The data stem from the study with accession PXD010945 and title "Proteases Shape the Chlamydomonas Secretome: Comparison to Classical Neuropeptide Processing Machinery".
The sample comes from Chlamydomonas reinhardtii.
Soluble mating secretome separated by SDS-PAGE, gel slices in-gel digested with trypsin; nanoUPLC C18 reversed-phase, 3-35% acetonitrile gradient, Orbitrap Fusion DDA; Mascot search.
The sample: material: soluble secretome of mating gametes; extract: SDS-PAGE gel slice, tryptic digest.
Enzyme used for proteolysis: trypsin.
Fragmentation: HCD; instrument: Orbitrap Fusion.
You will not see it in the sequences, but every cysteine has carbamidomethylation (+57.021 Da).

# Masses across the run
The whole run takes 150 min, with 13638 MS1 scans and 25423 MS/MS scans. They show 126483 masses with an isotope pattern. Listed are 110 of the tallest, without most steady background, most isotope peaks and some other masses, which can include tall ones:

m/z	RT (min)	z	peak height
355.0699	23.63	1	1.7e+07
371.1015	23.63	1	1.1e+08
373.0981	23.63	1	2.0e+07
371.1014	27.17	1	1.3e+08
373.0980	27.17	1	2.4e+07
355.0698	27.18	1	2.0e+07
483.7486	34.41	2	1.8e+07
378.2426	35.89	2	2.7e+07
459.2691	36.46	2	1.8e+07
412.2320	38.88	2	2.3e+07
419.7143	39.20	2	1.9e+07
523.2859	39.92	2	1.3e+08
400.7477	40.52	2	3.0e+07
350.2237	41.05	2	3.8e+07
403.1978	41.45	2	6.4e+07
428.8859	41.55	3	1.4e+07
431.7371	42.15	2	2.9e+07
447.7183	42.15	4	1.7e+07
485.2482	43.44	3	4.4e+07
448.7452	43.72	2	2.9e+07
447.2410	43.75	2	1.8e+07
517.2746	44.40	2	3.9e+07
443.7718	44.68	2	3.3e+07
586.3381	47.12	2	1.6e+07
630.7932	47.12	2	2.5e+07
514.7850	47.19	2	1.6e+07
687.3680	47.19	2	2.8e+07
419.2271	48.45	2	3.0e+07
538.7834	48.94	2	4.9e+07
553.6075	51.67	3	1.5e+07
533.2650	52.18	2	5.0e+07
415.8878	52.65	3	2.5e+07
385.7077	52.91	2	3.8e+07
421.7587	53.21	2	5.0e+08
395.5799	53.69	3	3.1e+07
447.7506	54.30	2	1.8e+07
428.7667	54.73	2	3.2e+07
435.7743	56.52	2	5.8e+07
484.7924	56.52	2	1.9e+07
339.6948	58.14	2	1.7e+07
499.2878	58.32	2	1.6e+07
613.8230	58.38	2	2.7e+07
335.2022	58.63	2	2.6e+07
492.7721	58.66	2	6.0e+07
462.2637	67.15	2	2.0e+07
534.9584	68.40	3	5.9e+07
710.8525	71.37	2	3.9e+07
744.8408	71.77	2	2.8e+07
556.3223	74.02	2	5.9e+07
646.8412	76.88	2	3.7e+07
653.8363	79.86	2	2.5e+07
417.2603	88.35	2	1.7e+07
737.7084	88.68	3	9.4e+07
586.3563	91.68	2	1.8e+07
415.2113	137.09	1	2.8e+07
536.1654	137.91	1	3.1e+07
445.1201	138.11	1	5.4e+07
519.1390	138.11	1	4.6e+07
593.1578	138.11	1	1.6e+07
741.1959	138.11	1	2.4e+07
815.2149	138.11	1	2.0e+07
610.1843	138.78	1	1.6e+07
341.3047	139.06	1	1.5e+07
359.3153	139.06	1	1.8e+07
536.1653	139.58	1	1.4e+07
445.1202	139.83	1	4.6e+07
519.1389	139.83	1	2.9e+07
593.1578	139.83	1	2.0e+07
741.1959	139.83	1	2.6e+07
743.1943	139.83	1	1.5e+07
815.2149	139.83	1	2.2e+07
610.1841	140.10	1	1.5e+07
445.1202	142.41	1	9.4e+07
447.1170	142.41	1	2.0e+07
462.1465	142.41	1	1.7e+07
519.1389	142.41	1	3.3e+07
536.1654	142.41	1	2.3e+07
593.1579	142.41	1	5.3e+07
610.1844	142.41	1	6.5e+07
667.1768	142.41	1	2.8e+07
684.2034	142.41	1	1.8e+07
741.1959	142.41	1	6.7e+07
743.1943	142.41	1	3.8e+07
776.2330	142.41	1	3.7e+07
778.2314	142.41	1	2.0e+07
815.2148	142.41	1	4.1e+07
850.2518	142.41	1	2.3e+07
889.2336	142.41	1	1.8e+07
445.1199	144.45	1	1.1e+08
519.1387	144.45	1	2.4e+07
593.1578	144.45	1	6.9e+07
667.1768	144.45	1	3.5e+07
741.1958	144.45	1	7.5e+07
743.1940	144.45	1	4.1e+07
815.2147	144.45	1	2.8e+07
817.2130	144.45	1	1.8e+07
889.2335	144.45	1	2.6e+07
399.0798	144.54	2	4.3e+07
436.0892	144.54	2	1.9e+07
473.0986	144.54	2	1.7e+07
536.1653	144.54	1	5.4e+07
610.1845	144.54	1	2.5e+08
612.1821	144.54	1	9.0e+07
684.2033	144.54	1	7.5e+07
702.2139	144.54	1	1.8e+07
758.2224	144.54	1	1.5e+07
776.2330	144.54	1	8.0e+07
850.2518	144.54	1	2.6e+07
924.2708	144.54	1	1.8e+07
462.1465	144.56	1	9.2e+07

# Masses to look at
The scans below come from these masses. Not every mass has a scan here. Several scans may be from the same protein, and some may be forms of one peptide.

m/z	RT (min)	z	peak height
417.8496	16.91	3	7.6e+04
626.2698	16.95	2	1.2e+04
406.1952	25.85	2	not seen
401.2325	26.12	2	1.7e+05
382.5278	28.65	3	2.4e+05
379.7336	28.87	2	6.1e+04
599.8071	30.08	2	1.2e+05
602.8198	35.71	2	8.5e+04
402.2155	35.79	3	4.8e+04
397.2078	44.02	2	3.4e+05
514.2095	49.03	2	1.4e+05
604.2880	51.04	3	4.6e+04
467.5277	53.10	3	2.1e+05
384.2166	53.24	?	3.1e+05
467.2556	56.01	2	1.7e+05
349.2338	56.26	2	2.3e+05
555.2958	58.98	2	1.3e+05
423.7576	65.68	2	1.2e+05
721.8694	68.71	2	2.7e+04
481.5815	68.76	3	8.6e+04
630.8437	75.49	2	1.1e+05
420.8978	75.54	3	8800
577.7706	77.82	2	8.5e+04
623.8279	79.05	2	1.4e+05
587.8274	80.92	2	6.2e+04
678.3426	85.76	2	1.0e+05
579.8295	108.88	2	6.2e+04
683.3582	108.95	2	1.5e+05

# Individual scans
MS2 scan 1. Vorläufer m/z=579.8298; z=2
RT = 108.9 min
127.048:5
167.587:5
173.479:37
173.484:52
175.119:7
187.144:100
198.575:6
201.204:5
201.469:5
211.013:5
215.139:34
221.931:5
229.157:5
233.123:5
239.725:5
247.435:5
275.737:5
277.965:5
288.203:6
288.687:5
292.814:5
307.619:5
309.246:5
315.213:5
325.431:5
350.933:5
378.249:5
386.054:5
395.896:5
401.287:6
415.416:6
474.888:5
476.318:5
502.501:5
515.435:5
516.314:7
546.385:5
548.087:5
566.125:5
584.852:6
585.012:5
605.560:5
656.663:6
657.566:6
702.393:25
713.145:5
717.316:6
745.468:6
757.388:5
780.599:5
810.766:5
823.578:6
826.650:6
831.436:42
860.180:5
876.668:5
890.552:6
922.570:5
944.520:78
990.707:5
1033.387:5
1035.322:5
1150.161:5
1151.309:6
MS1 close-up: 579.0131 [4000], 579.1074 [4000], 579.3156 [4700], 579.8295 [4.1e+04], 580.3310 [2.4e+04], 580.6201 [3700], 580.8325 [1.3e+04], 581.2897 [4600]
Best candidate: TIIEWDLLR
How sure: secure
Ion assignments: {"175.119": "y1", "187.144": "a2", "215.139": "b2", "288.203": "y2", "401.287": "y3", "516.314": "y4", "702.393": "y5", "831.436": "y6", "944.520": "y7"}

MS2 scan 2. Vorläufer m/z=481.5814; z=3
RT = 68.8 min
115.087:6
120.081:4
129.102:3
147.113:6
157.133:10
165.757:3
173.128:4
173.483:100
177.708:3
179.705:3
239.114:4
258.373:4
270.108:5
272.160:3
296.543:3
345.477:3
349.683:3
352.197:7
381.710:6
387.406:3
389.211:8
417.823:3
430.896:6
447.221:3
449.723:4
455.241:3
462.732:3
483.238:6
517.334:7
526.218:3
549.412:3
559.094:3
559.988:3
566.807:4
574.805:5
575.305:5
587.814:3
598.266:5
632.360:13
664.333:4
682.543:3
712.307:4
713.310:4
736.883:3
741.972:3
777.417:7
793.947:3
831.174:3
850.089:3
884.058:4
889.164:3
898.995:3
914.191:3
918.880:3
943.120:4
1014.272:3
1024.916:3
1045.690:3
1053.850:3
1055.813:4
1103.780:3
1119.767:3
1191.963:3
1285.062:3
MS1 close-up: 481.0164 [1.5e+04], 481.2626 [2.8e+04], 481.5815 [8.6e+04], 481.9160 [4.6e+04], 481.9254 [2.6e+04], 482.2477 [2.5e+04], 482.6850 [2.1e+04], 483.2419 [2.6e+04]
Best candidate: HTIMDNVDTAVVK
How sure: secure
Ion assignments: {"129.102": "y1-H2O", "147.113": "y1", "173.128": "y3++", "239.114": "b2", "352.197": "b3", "455.241": "a4", "483.238": "b4", "517.334": "y5", "598.266": "b5", "632.360": "y6", "712.307": "b6"}

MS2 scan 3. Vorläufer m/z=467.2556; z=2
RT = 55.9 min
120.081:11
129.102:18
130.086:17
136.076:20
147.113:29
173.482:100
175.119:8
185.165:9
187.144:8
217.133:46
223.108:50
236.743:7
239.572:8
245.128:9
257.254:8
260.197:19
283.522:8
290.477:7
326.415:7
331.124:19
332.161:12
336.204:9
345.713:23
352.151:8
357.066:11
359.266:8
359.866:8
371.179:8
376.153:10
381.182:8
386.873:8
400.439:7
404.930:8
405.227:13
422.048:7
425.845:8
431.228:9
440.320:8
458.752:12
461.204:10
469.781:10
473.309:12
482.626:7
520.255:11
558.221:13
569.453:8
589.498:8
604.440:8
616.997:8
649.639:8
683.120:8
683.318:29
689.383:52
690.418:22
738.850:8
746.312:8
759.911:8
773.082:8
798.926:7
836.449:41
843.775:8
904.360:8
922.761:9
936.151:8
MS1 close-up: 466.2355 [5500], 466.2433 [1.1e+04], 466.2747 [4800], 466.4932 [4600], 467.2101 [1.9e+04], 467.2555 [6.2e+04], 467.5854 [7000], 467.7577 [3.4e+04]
Best candidate: PFSENLVK
How sure: secure
Ion assignments: {"120.081": "immonium F", "129.102": "y1-H2O", "130.086": "y1-NH3", "147.113": "y1", "217.133": "a2", "245.128": "b2", "331.124": "int SEN", "332.161": "b3", "359.266": "y3", "461.204": "b4", "473.309": "y4", "558.221": "b5-NH3", "689.383": "y6", "836.449": "y7"}

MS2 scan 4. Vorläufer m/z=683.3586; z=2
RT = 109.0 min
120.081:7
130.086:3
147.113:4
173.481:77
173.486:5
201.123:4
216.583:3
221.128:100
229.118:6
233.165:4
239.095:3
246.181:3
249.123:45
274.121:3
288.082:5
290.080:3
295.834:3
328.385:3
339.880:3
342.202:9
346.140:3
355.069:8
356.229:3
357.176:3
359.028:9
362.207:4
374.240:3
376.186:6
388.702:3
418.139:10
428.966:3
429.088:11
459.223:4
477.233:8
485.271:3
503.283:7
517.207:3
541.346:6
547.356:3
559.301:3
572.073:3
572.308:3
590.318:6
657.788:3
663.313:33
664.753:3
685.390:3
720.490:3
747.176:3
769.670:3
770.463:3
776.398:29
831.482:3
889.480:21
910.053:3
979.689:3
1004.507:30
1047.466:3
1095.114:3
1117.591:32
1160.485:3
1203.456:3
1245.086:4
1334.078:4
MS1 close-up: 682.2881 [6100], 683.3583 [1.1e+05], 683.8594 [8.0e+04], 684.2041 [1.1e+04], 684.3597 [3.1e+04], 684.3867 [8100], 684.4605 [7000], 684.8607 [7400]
Best candidate: TFLDLICEQVK
How sure: secure
Ion assignments: {"120.081": "immonium F", "130.086": "y1-NH3", "147.113": "y1", "201.123": "int LD-CO", "221.128": "a2", "229.118": "int LD", "246.181": "y2", "249.123": "b2", "274.121": "int IC", "290.080": "int CE", "342.202": "int LDL", "356.229": "y3-H2O", "357.176": "int EQV", "362.207": "b3", "374.240": "y3", "376.186": "int FLD", "388.702": "y6++", "418.139": "int CEQ", "459.223": "b4-H2O", "477.233": "b4", "485.271": "y4-H2O", "503.283": "y4", "517.207": "int CEQV", "559.301": "y9++", "572.308": "b5-H2O", "590.318": "b5", "663.313": "y5", "685.390": "b6-H2O", "776.398": "y6", "889.480": "y7", "1004.507": "y8", "1117.591": "y9"}

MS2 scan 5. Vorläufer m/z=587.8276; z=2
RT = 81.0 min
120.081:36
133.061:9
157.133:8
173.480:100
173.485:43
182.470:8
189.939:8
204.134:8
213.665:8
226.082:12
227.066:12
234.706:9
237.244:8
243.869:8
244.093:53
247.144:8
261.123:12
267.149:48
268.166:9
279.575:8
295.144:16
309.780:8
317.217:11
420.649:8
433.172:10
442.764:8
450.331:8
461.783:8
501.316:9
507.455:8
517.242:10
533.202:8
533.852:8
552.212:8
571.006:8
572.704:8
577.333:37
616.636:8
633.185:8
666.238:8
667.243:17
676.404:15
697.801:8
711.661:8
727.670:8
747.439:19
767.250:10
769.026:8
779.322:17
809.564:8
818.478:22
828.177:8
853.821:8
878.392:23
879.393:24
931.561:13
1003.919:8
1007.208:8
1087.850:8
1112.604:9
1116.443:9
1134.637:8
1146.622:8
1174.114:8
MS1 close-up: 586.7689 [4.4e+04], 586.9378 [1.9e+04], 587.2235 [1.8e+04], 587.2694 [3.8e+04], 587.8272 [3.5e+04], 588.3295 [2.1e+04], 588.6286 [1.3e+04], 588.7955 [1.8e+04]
Best candidate: DQLAAVPYLGK
How sure: secure
Ion assignments: {"204.134": "y2", "226.082": "b2-H2O", "227.066": "b2-NH3", "244.093": "b2", "268.166": "int AVP", "317.217": "y3", "577.333": "y5", "676.404": "y6", "747.439": "y7", "818.478": "y8", "931.561": "y9"}

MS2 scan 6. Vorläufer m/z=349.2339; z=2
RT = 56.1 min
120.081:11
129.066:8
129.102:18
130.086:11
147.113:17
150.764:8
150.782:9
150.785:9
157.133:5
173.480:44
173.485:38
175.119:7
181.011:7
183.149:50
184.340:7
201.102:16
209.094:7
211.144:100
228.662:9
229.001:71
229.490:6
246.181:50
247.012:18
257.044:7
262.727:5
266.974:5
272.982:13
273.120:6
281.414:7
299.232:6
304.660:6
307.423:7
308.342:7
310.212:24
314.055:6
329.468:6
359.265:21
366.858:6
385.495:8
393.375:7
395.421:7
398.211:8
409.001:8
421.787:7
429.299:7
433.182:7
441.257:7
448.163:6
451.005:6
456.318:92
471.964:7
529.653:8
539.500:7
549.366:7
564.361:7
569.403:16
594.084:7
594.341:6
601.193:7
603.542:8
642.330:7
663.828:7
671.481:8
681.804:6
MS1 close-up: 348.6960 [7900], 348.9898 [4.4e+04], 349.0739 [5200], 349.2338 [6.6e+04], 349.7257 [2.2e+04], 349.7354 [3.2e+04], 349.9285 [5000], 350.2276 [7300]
Best candidate: GAIPLVK
How sure: secure
Ion assignments: {"129.066": "b2", "129.102": "y1-H2O", "130.086": "y1-NH3", "147.113": "y1", "228.662": "y4++", "246.181": "y2", "310.212": "int PLV", "359.265": "y3", "456.318": "y4", "569.403": "y5"}

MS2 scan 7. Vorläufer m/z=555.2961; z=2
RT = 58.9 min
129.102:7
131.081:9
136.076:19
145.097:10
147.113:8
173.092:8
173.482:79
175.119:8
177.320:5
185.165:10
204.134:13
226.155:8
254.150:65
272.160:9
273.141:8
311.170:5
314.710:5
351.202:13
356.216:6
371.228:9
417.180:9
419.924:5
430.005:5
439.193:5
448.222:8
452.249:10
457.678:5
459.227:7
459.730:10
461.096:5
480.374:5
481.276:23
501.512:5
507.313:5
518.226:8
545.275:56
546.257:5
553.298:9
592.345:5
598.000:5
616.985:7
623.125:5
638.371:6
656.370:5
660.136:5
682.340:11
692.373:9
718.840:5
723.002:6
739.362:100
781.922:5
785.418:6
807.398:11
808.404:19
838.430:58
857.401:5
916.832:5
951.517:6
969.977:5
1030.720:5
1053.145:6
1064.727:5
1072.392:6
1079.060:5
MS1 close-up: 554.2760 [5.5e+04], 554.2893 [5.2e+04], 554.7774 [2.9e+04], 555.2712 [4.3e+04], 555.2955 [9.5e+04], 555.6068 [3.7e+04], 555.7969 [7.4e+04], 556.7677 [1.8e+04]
Best candidate: GTIVGETTFGK
How sure: secure
Ion assignments: {"129.102": "y1-H2O", "131.081": "a2", "147.113": "y1", "204.134": "y2", "254.150": "b3-H2O", "272.160": "b3", "351.202": "y3", "371.228": "b4", "452.249": "y4", "553.298": "y5", "682.340": "y6", "739.362": "y7", "838.430": "y8", "951.517": "y9"}

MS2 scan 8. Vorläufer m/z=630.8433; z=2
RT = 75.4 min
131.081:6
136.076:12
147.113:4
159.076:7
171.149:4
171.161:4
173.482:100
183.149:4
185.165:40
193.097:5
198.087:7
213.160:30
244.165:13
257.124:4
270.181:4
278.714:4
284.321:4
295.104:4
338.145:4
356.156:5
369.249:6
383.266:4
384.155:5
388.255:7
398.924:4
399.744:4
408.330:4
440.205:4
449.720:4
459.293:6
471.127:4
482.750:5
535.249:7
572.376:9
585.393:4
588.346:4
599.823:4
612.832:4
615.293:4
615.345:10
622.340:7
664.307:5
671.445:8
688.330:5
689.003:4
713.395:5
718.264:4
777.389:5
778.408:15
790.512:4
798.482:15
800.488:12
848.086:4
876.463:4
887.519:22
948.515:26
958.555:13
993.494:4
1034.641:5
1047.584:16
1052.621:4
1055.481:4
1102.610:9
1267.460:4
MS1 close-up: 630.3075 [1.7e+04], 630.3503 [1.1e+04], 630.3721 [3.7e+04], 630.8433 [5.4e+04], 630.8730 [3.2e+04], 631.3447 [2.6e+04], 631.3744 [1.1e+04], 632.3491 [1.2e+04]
Best candidate: GTGSASEVLAGALK
How sure: secure
Ion assignments: {"131.081": "a2", "147.113": "y1", "159.076": "b2", "198.087": "b3-H2O", "356.156": "b5-H2O", "388.255": "y4", "459.293": "y5", "572.376": "y6", "671.445": "y7", "800.488": "y8", "887.519": "y9", "958.555": "y10", "1102.610": "y12"}
Another precursor seems to contribute: IVVGLYGNTVPK, 2+, precursor 630.37. Ions: b2 213.160, y2 244.165, b4 369.249, y6 615.345, y7 778.408, y9 948.515, y10 1047.584

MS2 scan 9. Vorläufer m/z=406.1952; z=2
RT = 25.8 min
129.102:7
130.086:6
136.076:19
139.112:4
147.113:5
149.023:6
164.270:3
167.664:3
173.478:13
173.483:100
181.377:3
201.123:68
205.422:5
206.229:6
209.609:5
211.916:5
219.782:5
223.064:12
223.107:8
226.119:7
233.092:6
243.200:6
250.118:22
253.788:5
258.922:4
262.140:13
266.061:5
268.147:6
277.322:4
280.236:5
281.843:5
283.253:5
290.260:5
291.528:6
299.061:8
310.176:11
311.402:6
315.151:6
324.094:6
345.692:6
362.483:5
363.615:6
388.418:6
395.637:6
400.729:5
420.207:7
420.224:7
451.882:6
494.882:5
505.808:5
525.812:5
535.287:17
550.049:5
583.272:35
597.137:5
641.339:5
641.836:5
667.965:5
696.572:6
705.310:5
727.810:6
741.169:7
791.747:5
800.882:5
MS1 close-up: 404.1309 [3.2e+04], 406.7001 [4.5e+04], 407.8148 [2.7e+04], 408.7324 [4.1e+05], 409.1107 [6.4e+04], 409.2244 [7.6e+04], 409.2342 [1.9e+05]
Best candidate: DIYSADK
How sure: probable
Ion assignments: {"129.102": "y1-H2O", "130.086": "y1-NH3", "136.076": "immonium Y", "147.113": "y1", "201.123": "a2", "262.140": "y2", "420.207": "y4", "583.272": "y5"}

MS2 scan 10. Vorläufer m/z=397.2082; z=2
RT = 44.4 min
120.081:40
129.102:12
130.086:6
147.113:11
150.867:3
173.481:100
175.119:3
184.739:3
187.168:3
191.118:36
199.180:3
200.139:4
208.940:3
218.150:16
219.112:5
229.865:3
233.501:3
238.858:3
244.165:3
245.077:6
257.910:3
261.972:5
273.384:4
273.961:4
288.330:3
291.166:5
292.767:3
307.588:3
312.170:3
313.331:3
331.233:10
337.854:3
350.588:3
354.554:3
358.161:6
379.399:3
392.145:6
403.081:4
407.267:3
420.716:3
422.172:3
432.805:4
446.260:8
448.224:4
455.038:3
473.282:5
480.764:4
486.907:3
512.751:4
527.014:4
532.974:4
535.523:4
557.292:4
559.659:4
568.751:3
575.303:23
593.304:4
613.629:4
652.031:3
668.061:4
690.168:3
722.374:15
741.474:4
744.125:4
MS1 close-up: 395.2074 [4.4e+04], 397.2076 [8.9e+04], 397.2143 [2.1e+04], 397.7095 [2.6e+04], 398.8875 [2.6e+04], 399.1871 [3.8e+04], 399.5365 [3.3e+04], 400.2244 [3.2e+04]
Best candidate: AFEDIAK
How sure: secure
Ion assignments: {"120.081": "immonium F", "129.102": "y1-H2O", "130.086": "y1-NH3", "147.113": "y1", "191.118": "a2", "200.139": "y2-H2O", "218.150": "y2", "219.112": "b2", "331.233": "y3", "358.161": "int EDI", "392.145": "int FED", "446.260": "y4", "557.292": "y5-H2O", "575.303": "y5", "722.374": "y6"}

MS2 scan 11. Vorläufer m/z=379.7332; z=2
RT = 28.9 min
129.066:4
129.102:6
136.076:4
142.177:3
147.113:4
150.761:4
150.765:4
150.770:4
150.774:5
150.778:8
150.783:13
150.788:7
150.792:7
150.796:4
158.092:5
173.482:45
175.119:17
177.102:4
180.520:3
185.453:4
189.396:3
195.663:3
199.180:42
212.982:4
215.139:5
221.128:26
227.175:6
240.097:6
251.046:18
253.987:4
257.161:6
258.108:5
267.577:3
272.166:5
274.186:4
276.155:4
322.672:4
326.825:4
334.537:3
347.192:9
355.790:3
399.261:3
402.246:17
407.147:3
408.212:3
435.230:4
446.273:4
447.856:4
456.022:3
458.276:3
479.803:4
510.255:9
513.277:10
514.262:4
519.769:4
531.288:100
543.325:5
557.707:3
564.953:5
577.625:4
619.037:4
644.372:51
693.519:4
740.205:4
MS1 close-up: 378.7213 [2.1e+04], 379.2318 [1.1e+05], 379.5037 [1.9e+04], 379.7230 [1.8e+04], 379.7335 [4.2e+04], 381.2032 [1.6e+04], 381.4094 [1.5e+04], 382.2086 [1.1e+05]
Best candidate: no confident match

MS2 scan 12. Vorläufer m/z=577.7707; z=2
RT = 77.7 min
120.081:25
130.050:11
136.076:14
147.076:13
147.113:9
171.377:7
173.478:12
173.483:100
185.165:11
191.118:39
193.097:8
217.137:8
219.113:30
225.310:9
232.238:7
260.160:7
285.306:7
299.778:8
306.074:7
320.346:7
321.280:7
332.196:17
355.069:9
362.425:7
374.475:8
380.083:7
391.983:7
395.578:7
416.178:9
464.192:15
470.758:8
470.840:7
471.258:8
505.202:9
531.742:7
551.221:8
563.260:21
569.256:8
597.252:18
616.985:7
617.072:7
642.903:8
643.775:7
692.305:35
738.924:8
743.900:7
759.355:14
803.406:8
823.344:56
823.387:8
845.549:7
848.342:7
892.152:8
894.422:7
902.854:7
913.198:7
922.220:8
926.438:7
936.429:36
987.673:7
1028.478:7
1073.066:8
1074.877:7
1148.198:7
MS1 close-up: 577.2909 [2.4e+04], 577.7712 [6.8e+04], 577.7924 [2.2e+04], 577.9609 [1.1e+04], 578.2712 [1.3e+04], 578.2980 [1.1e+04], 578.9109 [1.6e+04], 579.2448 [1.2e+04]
Best candidate: AFLMEVCER
How sure: secure
Ion assignments: {"120.081": "immonium F", "191.118": "a2", "219.113": "b2", "332.196": "b3", "464.192": "y3", "563.260": "y4", "569.256": "precursor-NH3++", "692.305": "y5", "823.344": "y6", "936.429": "y7"}

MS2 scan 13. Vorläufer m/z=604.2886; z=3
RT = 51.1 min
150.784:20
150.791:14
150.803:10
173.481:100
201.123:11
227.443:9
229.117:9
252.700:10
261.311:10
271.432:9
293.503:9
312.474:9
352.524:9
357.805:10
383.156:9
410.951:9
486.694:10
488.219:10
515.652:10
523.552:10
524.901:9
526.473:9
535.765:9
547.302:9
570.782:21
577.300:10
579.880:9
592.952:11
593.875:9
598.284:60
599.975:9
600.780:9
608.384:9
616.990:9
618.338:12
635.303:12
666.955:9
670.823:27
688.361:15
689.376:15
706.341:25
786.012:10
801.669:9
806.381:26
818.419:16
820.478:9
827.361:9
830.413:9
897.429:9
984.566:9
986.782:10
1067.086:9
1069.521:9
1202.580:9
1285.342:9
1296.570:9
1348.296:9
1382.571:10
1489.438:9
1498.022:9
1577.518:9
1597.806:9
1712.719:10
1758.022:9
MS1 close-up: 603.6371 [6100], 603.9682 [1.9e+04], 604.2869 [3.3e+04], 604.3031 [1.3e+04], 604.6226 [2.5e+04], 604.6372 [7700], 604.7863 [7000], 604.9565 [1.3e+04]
Best candidate: QAAEAAEAGGHEAAAGMLR
How sure: secure
Ion assignments: {"383.156": "b4-NH3", "488.219": "b11-H2O++", "547.302": "y5", "570.782": "y12++", "598.284": "precursor-H2O+++", "618.338": "y6", "635.303": "y13++", "670.823": "y14++", "689.376": "y7", "706.341": "y15++", "806.381": "y17++", "818.419": "y8", "1069.521": "y11"}

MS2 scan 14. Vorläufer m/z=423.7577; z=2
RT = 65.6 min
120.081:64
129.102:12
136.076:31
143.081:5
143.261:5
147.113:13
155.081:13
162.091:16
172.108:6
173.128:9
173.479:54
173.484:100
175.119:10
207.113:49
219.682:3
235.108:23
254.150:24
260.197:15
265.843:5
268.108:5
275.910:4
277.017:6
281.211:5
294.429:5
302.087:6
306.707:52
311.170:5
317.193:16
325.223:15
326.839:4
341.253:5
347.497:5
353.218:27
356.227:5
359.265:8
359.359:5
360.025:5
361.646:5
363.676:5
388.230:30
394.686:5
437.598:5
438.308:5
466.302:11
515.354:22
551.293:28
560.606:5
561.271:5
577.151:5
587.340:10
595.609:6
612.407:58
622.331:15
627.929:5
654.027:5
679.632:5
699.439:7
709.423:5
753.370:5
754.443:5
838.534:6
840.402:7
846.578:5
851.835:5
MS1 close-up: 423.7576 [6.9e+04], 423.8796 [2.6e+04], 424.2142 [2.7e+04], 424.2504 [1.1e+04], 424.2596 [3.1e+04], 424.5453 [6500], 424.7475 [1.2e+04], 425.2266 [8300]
Best candidate: FSPGVVLK
How sure: secure
Ion assignments: {"120.081": "immonium F", "129.102": "y1-H2O", "147.113": "y1", "207.113": "a2", "235.108": "b2", "254.150": "int PGV", "260.197": "y2", "306.707": "y6++", "341.253": "y3-H2O", "353.218": "int PGVV", "359.265": "y3", "466.302": "int PGVVL", "515.354": "y5", "612.407": "y6", "699.439": "y7"}
Another precursor seems to contribute: GSATLSMAYAAAR, 3+, precursor 423.88. Ions: y1 175.119, y3 317.193, y4 388.230, y5 551.293, y6 622.331, y7 753.370, y8 840.402

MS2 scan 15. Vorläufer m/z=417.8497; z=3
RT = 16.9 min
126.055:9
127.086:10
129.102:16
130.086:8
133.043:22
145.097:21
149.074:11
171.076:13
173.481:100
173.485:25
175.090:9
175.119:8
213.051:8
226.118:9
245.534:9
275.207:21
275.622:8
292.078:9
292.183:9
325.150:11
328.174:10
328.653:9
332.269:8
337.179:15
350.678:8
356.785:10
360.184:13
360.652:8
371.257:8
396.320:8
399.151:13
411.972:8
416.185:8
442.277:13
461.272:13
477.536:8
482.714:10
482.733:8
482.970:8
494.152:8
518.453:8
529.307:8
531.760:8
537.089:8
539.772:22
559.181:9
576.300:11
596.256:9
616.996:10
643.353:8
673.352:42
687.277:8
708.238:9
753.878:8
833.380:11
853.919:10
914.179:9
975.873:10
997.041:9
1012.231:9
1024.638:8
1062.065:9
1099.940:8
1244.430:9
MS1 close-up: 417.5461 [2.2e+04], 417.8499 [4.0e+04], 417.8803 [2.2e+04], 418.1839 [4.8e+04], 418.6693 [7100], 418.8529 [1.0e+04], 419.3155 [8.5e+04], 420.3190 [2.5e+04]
Best candidate: ESAMCPDADKK
How sure: secure
Ion assignments: {"129.102": "y1-H2O", "130.086": "y1-NH3", "133.043": "immonium C(cam)", "275.207": "y2", "328.174": "y6-H2O++", "337.179": "y6++", "461.272": "y4", "482.714": "y8++", "576.300": "y5", "673.352": "y6", "833.380": "y7"}

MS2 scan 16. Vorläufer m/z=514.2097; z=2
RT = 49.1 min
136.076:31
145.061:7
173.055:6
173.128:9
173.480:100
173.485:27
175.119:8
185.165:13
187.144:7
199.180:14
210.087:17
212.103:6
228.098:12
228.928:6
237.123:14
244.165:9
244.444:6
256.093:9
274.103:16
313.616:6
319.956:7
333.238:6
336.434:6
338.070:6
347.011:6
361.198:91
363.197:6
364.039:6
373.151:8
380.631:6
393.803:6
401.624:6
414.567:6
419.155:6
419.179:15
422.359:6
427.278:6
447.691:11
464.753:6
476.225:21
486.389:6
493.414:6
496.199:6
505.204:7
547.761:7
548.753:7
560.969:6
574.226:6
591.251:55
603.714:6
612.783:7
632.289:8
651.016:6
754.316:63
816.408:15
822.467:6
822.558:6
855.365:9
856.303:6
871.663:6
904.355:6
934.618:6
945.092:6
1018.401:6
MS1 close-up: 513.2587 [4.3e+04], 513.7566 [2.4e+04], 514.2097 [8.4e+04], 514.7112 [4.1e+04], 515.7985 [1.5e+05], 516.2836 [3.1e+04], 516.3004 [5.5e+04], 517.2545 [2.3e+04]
Best candidate: DGTYDDWR
How sure: secure
Ion assignments: {"136.076": "immonium Y", "145.061": "a2", "173.055": "b2", "175.119": "y1", "256.093": "b3-H2O", "274.103": "b3", "361.198": "y2", "419.155": "b4-H2O", "419.179": "y6-H2O++", "447.691": "y7-H2O++", "476.225": "y3", "505.204": "precursor-H2O++", "574.226": "y4-NH3", "591.251": "y4", "754.316": "y5", "855.365": "y6"}

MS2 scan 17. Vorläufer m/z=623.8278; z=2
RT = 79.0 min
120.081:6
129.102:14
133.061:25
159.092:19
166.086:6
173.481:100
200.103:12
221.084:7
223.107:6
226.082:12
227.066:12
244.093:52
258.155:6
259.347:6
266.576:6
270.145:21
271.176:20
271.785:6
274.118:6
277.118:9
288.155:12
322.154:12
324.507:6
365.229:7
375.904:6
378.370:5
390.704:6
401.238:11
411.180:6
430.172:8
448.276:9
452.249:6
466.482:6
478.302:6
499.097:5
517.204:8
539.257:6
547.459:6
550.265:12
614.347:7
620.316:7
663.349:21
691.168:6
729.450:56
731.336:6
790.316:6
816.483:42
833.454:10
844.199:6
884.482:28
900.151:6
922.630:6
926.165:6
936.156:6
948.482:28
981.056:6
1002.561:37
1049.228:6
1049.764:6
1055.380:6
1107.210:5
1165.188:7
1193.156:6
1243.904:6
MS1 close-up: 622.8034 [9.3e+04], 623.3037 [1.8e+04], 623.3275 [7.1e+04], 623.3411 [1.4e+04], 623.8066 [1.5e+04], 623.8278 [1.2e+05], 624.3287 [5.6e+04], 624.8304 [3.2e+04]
Best candidate: AAGVDGLILDM(+15.99)R
How sure: probable
Ion assignments: {"200.103": "b3", "258.155": "y2-CH4SO", "322.154": "y2", "550.265": "y4", "663.349": "y5", "833.454": "y7", "884.482": "y8-CH4SO", "948.482": "y8"}
Another precursor seems to contribute: DQWSPALTISK, 2+, precursor 623.33. Ions: b2 244.093, b3 430.172, y4 448.276, b4 517.204, y7 729.450, y8 816.483, y9 1002.561

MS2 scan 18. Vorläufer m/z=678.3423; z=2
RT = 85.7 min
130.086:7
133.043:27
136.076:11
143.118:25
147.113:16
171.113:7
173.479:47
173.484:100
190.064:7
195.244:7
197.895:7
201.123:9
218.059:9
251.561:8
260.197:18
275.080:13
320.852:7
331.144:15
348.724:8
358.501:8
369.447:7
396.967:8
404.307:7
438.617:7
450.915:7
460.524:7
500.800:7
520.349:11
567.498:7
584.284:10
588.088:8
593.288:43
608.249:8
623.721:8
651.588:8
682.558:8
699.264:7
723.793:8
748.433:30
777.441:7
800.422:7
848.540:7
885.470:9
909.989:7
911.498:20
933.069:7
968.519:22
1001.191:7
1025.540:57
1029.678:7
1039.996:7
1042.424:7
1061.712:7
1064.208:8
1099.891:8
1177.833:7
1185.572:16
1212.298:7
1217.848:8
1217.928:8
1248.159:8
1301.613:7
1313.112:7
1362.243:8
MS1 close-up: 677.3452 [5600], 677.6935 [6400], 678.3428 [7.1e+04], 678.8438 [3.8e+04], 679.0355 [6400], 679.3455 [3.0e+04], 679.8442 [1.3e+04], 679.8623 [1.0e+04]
Best candidate: GLCGGYNNFIIK
How sure: secure
Ion assignments: {"130.086": "y1-NH3", "133.043": "immonium C(cam)", "136.076": "immonium Y", "143.118": "a2", "147.113": "y1", "171.113": "b2", "260.197": "y2", "275.080": "int CGG", "331.144": "b3", "520.349": "y4", "593.288": "y10++", "608.249": "b6", "748.433": "y6", "911.498": "y7", "968.519": "y8", "1025.540": "y9", "1185.572": "y10"}

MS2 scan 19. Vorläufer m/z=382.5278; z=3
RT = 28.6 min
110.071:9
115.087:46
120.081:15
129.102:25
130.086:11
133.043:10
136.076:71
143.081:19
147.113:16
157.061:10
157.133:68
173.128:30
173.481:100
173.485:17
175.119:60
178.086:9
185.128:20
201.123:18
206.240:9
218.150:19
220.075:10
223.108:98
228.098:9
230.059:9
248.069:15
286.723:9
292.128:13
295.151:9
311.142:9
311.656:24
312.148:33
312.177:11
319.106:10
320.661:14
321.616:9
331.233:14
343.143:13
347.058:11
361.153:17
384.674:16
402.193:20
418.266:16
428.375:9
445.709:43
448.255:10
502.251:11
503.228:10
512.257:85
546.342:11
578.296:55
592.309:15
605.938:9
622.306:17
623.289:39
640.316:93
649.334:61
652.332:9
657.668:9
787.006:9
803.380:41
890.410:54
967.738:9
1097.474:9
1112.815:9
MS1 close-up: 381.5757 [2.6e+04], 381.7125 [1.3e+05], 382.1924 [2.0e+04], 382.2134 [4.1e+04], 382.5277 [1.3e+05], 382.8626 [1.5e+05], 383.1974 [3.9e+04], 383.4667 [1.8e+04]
Best candidate: AALSYQEAHR
How sure: secure
Ion assignments: {"110.071": "immonium H", "115.087": "a2", "136.076": "immonium Y", "143.081": "b2", "157.133": "int AL-CO", "173.128": "int LS-CO", "175.119": "y1", "185.128": "int AL", "201.123": "int LS", "292.128": "int YQ", "295.151": "y2-NH3", "311.656": "y5-H2O++", "312.148": "y5-NH3++", "312.177": "y2", "320.661": "y5++", "402.193": "y6++", "445.709": "y7++", "502.251": "y8++", "512.257": "y4", "622.306": "y5-H2O", "623.289": "y5-NH3", "640.316": "y5", "803.380": "y6", "890.410": "y7"}

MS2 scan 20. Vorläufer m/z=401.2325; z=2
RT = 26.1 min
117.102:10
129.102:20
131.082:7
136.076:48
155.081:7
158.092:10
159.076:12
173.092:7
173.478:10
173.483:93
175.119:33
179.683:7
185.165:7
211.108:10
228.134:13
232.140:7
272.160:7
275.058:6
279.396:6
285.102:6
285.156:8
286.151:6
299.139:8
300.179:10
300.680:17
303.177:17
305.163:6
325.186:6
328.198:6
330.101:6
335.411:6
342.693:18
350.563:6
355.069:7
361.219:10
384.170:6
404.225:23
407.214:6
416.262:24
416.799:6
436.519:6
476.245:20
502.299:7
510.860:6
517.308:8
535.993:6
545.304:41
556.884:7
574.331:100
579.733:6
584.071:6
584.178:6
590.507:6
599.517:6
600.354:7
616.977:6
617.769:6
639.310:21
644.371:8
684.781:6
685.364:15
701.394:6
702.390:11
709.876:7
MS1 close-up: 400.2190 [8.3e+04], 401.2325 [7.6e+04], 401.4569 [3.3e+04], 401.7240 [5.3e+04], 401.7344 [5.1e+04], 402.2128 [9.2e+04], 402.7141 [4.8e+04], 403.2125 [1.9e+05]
Best candidate: VQGLTAGR
How sure: secure
Ion assignments: {"158.092": "y1-NH3", "175.119": "y1", "211.108": "b2-NH3", "228.134": "b2", "232.140": "y2", "272.160": "int GLT", "285.156": "b3", "286.151": "y3-NH3", "303.177": "y3", "342.693": "y7-H2O++", "404.225": "y4", "517.308": "y5", "574.331": "y6", "685.364": "y7-NH3", "702.390": "y7"}

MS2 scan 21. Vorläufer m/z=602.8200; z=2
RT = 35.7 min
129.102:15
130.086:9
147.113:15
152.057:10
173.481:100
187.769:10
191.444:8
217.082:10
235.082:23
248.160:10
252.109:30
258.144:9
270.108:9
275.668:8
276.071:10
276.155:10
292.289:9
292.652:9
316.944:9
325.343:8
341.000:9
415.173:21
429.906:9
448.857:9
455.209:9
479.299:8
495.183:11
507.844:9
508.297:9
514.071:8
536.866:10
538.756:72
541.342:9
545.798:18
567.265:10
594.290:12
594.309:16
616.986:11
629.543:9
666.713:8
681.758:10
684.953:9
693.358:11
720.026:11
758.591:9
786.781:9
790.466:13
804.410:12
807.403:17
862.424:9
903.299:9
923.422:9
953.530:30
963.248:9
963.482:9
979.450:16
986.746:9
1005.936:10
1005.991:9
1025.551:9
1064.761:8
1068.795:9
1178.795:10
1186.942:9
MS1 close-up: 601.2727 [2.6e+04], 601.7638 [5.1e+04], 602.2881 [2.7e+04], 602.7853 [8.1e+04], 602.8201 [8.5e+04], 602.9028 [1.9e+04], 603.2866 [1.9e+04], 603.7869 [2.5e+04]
Best candidate: NHYLVSATATK
How sure: secure
Ion assignments: {"129.102": "y1-H2O", "130.086": "y1-NH3", "147.113": "y1", "235.082": "b2-NH3", "248.160": "y2", "252.109": "b2", "258.144": "int VSA", "415.173": "b3", "545.798": "y10++", "594.309": "precursor-NH3++", "790.466": "y8", "953.530": "y9"}

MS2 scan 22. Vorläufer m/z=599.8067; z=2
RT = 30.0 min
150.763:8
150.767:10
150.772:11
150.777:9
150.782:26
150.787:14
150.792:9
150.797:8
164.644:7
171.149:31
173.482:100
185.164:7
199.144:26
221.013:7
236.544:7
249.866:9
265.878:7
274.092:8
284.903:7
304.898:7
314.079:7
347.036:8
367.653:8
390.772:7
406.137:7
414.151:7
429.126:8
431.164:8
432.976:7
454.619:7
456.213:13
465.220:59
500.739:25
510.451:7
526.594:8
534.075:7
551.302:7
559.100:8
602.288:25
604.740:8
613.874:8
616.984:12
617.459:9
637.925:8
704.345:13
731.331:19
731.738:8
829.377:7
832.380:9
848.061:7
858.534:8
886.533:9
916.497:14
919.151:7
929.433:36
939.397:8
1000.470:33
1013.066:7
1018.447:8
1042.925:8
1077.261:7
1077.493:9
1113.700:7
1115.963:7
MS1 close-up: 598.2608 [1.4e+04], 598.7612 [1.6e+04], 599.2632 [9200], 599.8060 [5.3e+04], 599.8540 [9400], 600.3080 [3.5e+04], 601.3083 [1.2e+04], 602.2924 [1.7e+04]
Best candidate: VVAPTEGGPSER
How sure: probable
Ion assignments: {"171.149": "a2", "199.144": "b2", "456.213": "y9-H2O++", "465.220": "y9++", "500.739": "y10++", "602.288": "y6", "731.331": "y7", "832.380": "y8", "929.433": "y9", "1000.470": "y10"}

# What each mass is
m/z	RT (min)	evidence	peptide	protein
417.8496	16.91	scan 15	ESAMCPDADKK	UTP--glucose-1-phosphate uridylyltransferase (A8ITF3)
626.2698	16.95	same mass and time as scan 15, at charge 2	ESAMCPDADKK	UTP--glucose-1-phosphate uridylyltransferase (A8ITF3)
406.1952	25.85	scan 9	DIYSADK	C-terminal processing peptidase (A0A2K3D954)
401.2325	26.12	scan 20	VQGLTAGR	PsbP C-terminal domain-containing protein (A8IXU9)
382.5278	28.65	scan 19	AALSYQEAHR	DUF924 domain-containing protein (A0A2K3DJU8)
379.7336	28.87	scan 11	unknown	-
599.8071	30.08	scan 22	VVAPTEGGPSER	C-terminal processing peptidase (A0A2K3D954)
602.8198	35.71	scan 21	NHYLVSATATK	PsbP C-terminal domain-containing protein (A8IXU9)
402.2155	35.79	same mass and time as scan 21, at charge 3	NHYLVSATATK	PsbP C-terminal domain-containing protein (A8IXU9)
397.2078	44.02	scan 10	AFEDIAK	UTP--glucose-1-phosphate uridylyltransferase (A8ITF3)
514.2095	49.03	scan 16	DGTYDDWR	DUF924 domain-containing protein (A0A2K3DJU8)
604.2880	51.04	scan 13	QAAEAAEAGGHEAAAGMLR	DUF924 domain-containing protein (A0A2K3DJU8)
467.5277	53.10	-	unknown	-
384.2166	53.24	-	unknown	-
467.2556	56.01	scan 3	PFSENLVK	ATPC
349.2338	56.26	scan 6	GAIPLVK	UTP--glucose-1-phosphate uridylyltransferase (A8ITF3)
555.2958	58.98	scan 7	GTIVGETTFGK	C-terminal processing peptidase (A0A2K3D954)
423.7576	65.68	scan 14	FSPGVVLK	UTP--glucose-1-phosphate uridylyltransferase (A8ITF3)
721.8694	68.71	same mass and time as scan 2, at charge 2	HTIMDNVDTAVVK	Uncharacterized protein (A0A2K3DCJ3)
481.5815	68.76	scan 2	HTIMDNVDTAVVK	Uncharacterized protein (A0A2K3DCJ3)
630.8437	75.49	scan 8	GTGSASEVLAGALK	C-terminal processing peptidase (A0A2K3D954)
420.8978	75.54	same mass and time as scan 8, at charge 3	GTGSASEVLAGALK	C-terminal processing peptidase (A0A2K3D954)
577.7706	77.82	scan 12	AFLMEVCER	UTP--glucose-1-phosphate uridylyltransferase (A8ITF3)
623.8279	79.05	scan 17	AAGVDGLILDM(+15.99)R	C-terminal processing peptidase (A0A2K3D954)
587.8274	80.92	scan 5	DQLAAVPYLGK	Adenylosuccinate lyase (A0A2K3CZ88)
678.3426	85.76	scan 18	GLCGGYNNFIIK	ATPC
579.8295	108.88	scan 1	TIIEWDLLR	Uncharacterized protein (A0A2K3D611)
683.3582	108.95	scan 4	TFLDLICEQVK	UTP--glucose-1-phosphate uridylyltransferase (A8ITF3)

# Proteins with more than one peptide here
- Scans 3 and 18: 2 peptides of ATP synthase gamma chain, chloroplastic (ATPC, P12113). These scans cover residues 77-84 and 121-132 of its 358 residues.
- Scans 4, 6, 10, 12, 14 and 15: 6 peptides of UTP--glucose-1-phosphate uridylyltransferase (CHLRE_04g229700v5, A8ITF3). These scans cover residues 101-111, 235-243, 266-283, 391-397 and 433-440 of its 474 residues.
- Scans 7, 8, 9, 17 and 22: 5 peptides of C-terminal processing peptidase (CHLRE_10g420550v5, A0A2K3D954). These scans cover residues 212-223, 340-351, 385-391, 408-421 and 426-436 of its 503 residues.
- Scans 13, 16 and 19: 3 peptides of DUF924 domain-containing protein (CHLRE_07g329650v5, A0A2K3DJU8). These scans cover residues 61-68 and 150-178 of its 214 residues.
- Scans 20 and 21: 2 peptides of PsbP C-terminal domain-containing protein (CHLRE_03g198950v5, A8IXU9). These scans cover residues 71-78 and 217-227 of its 262 residues.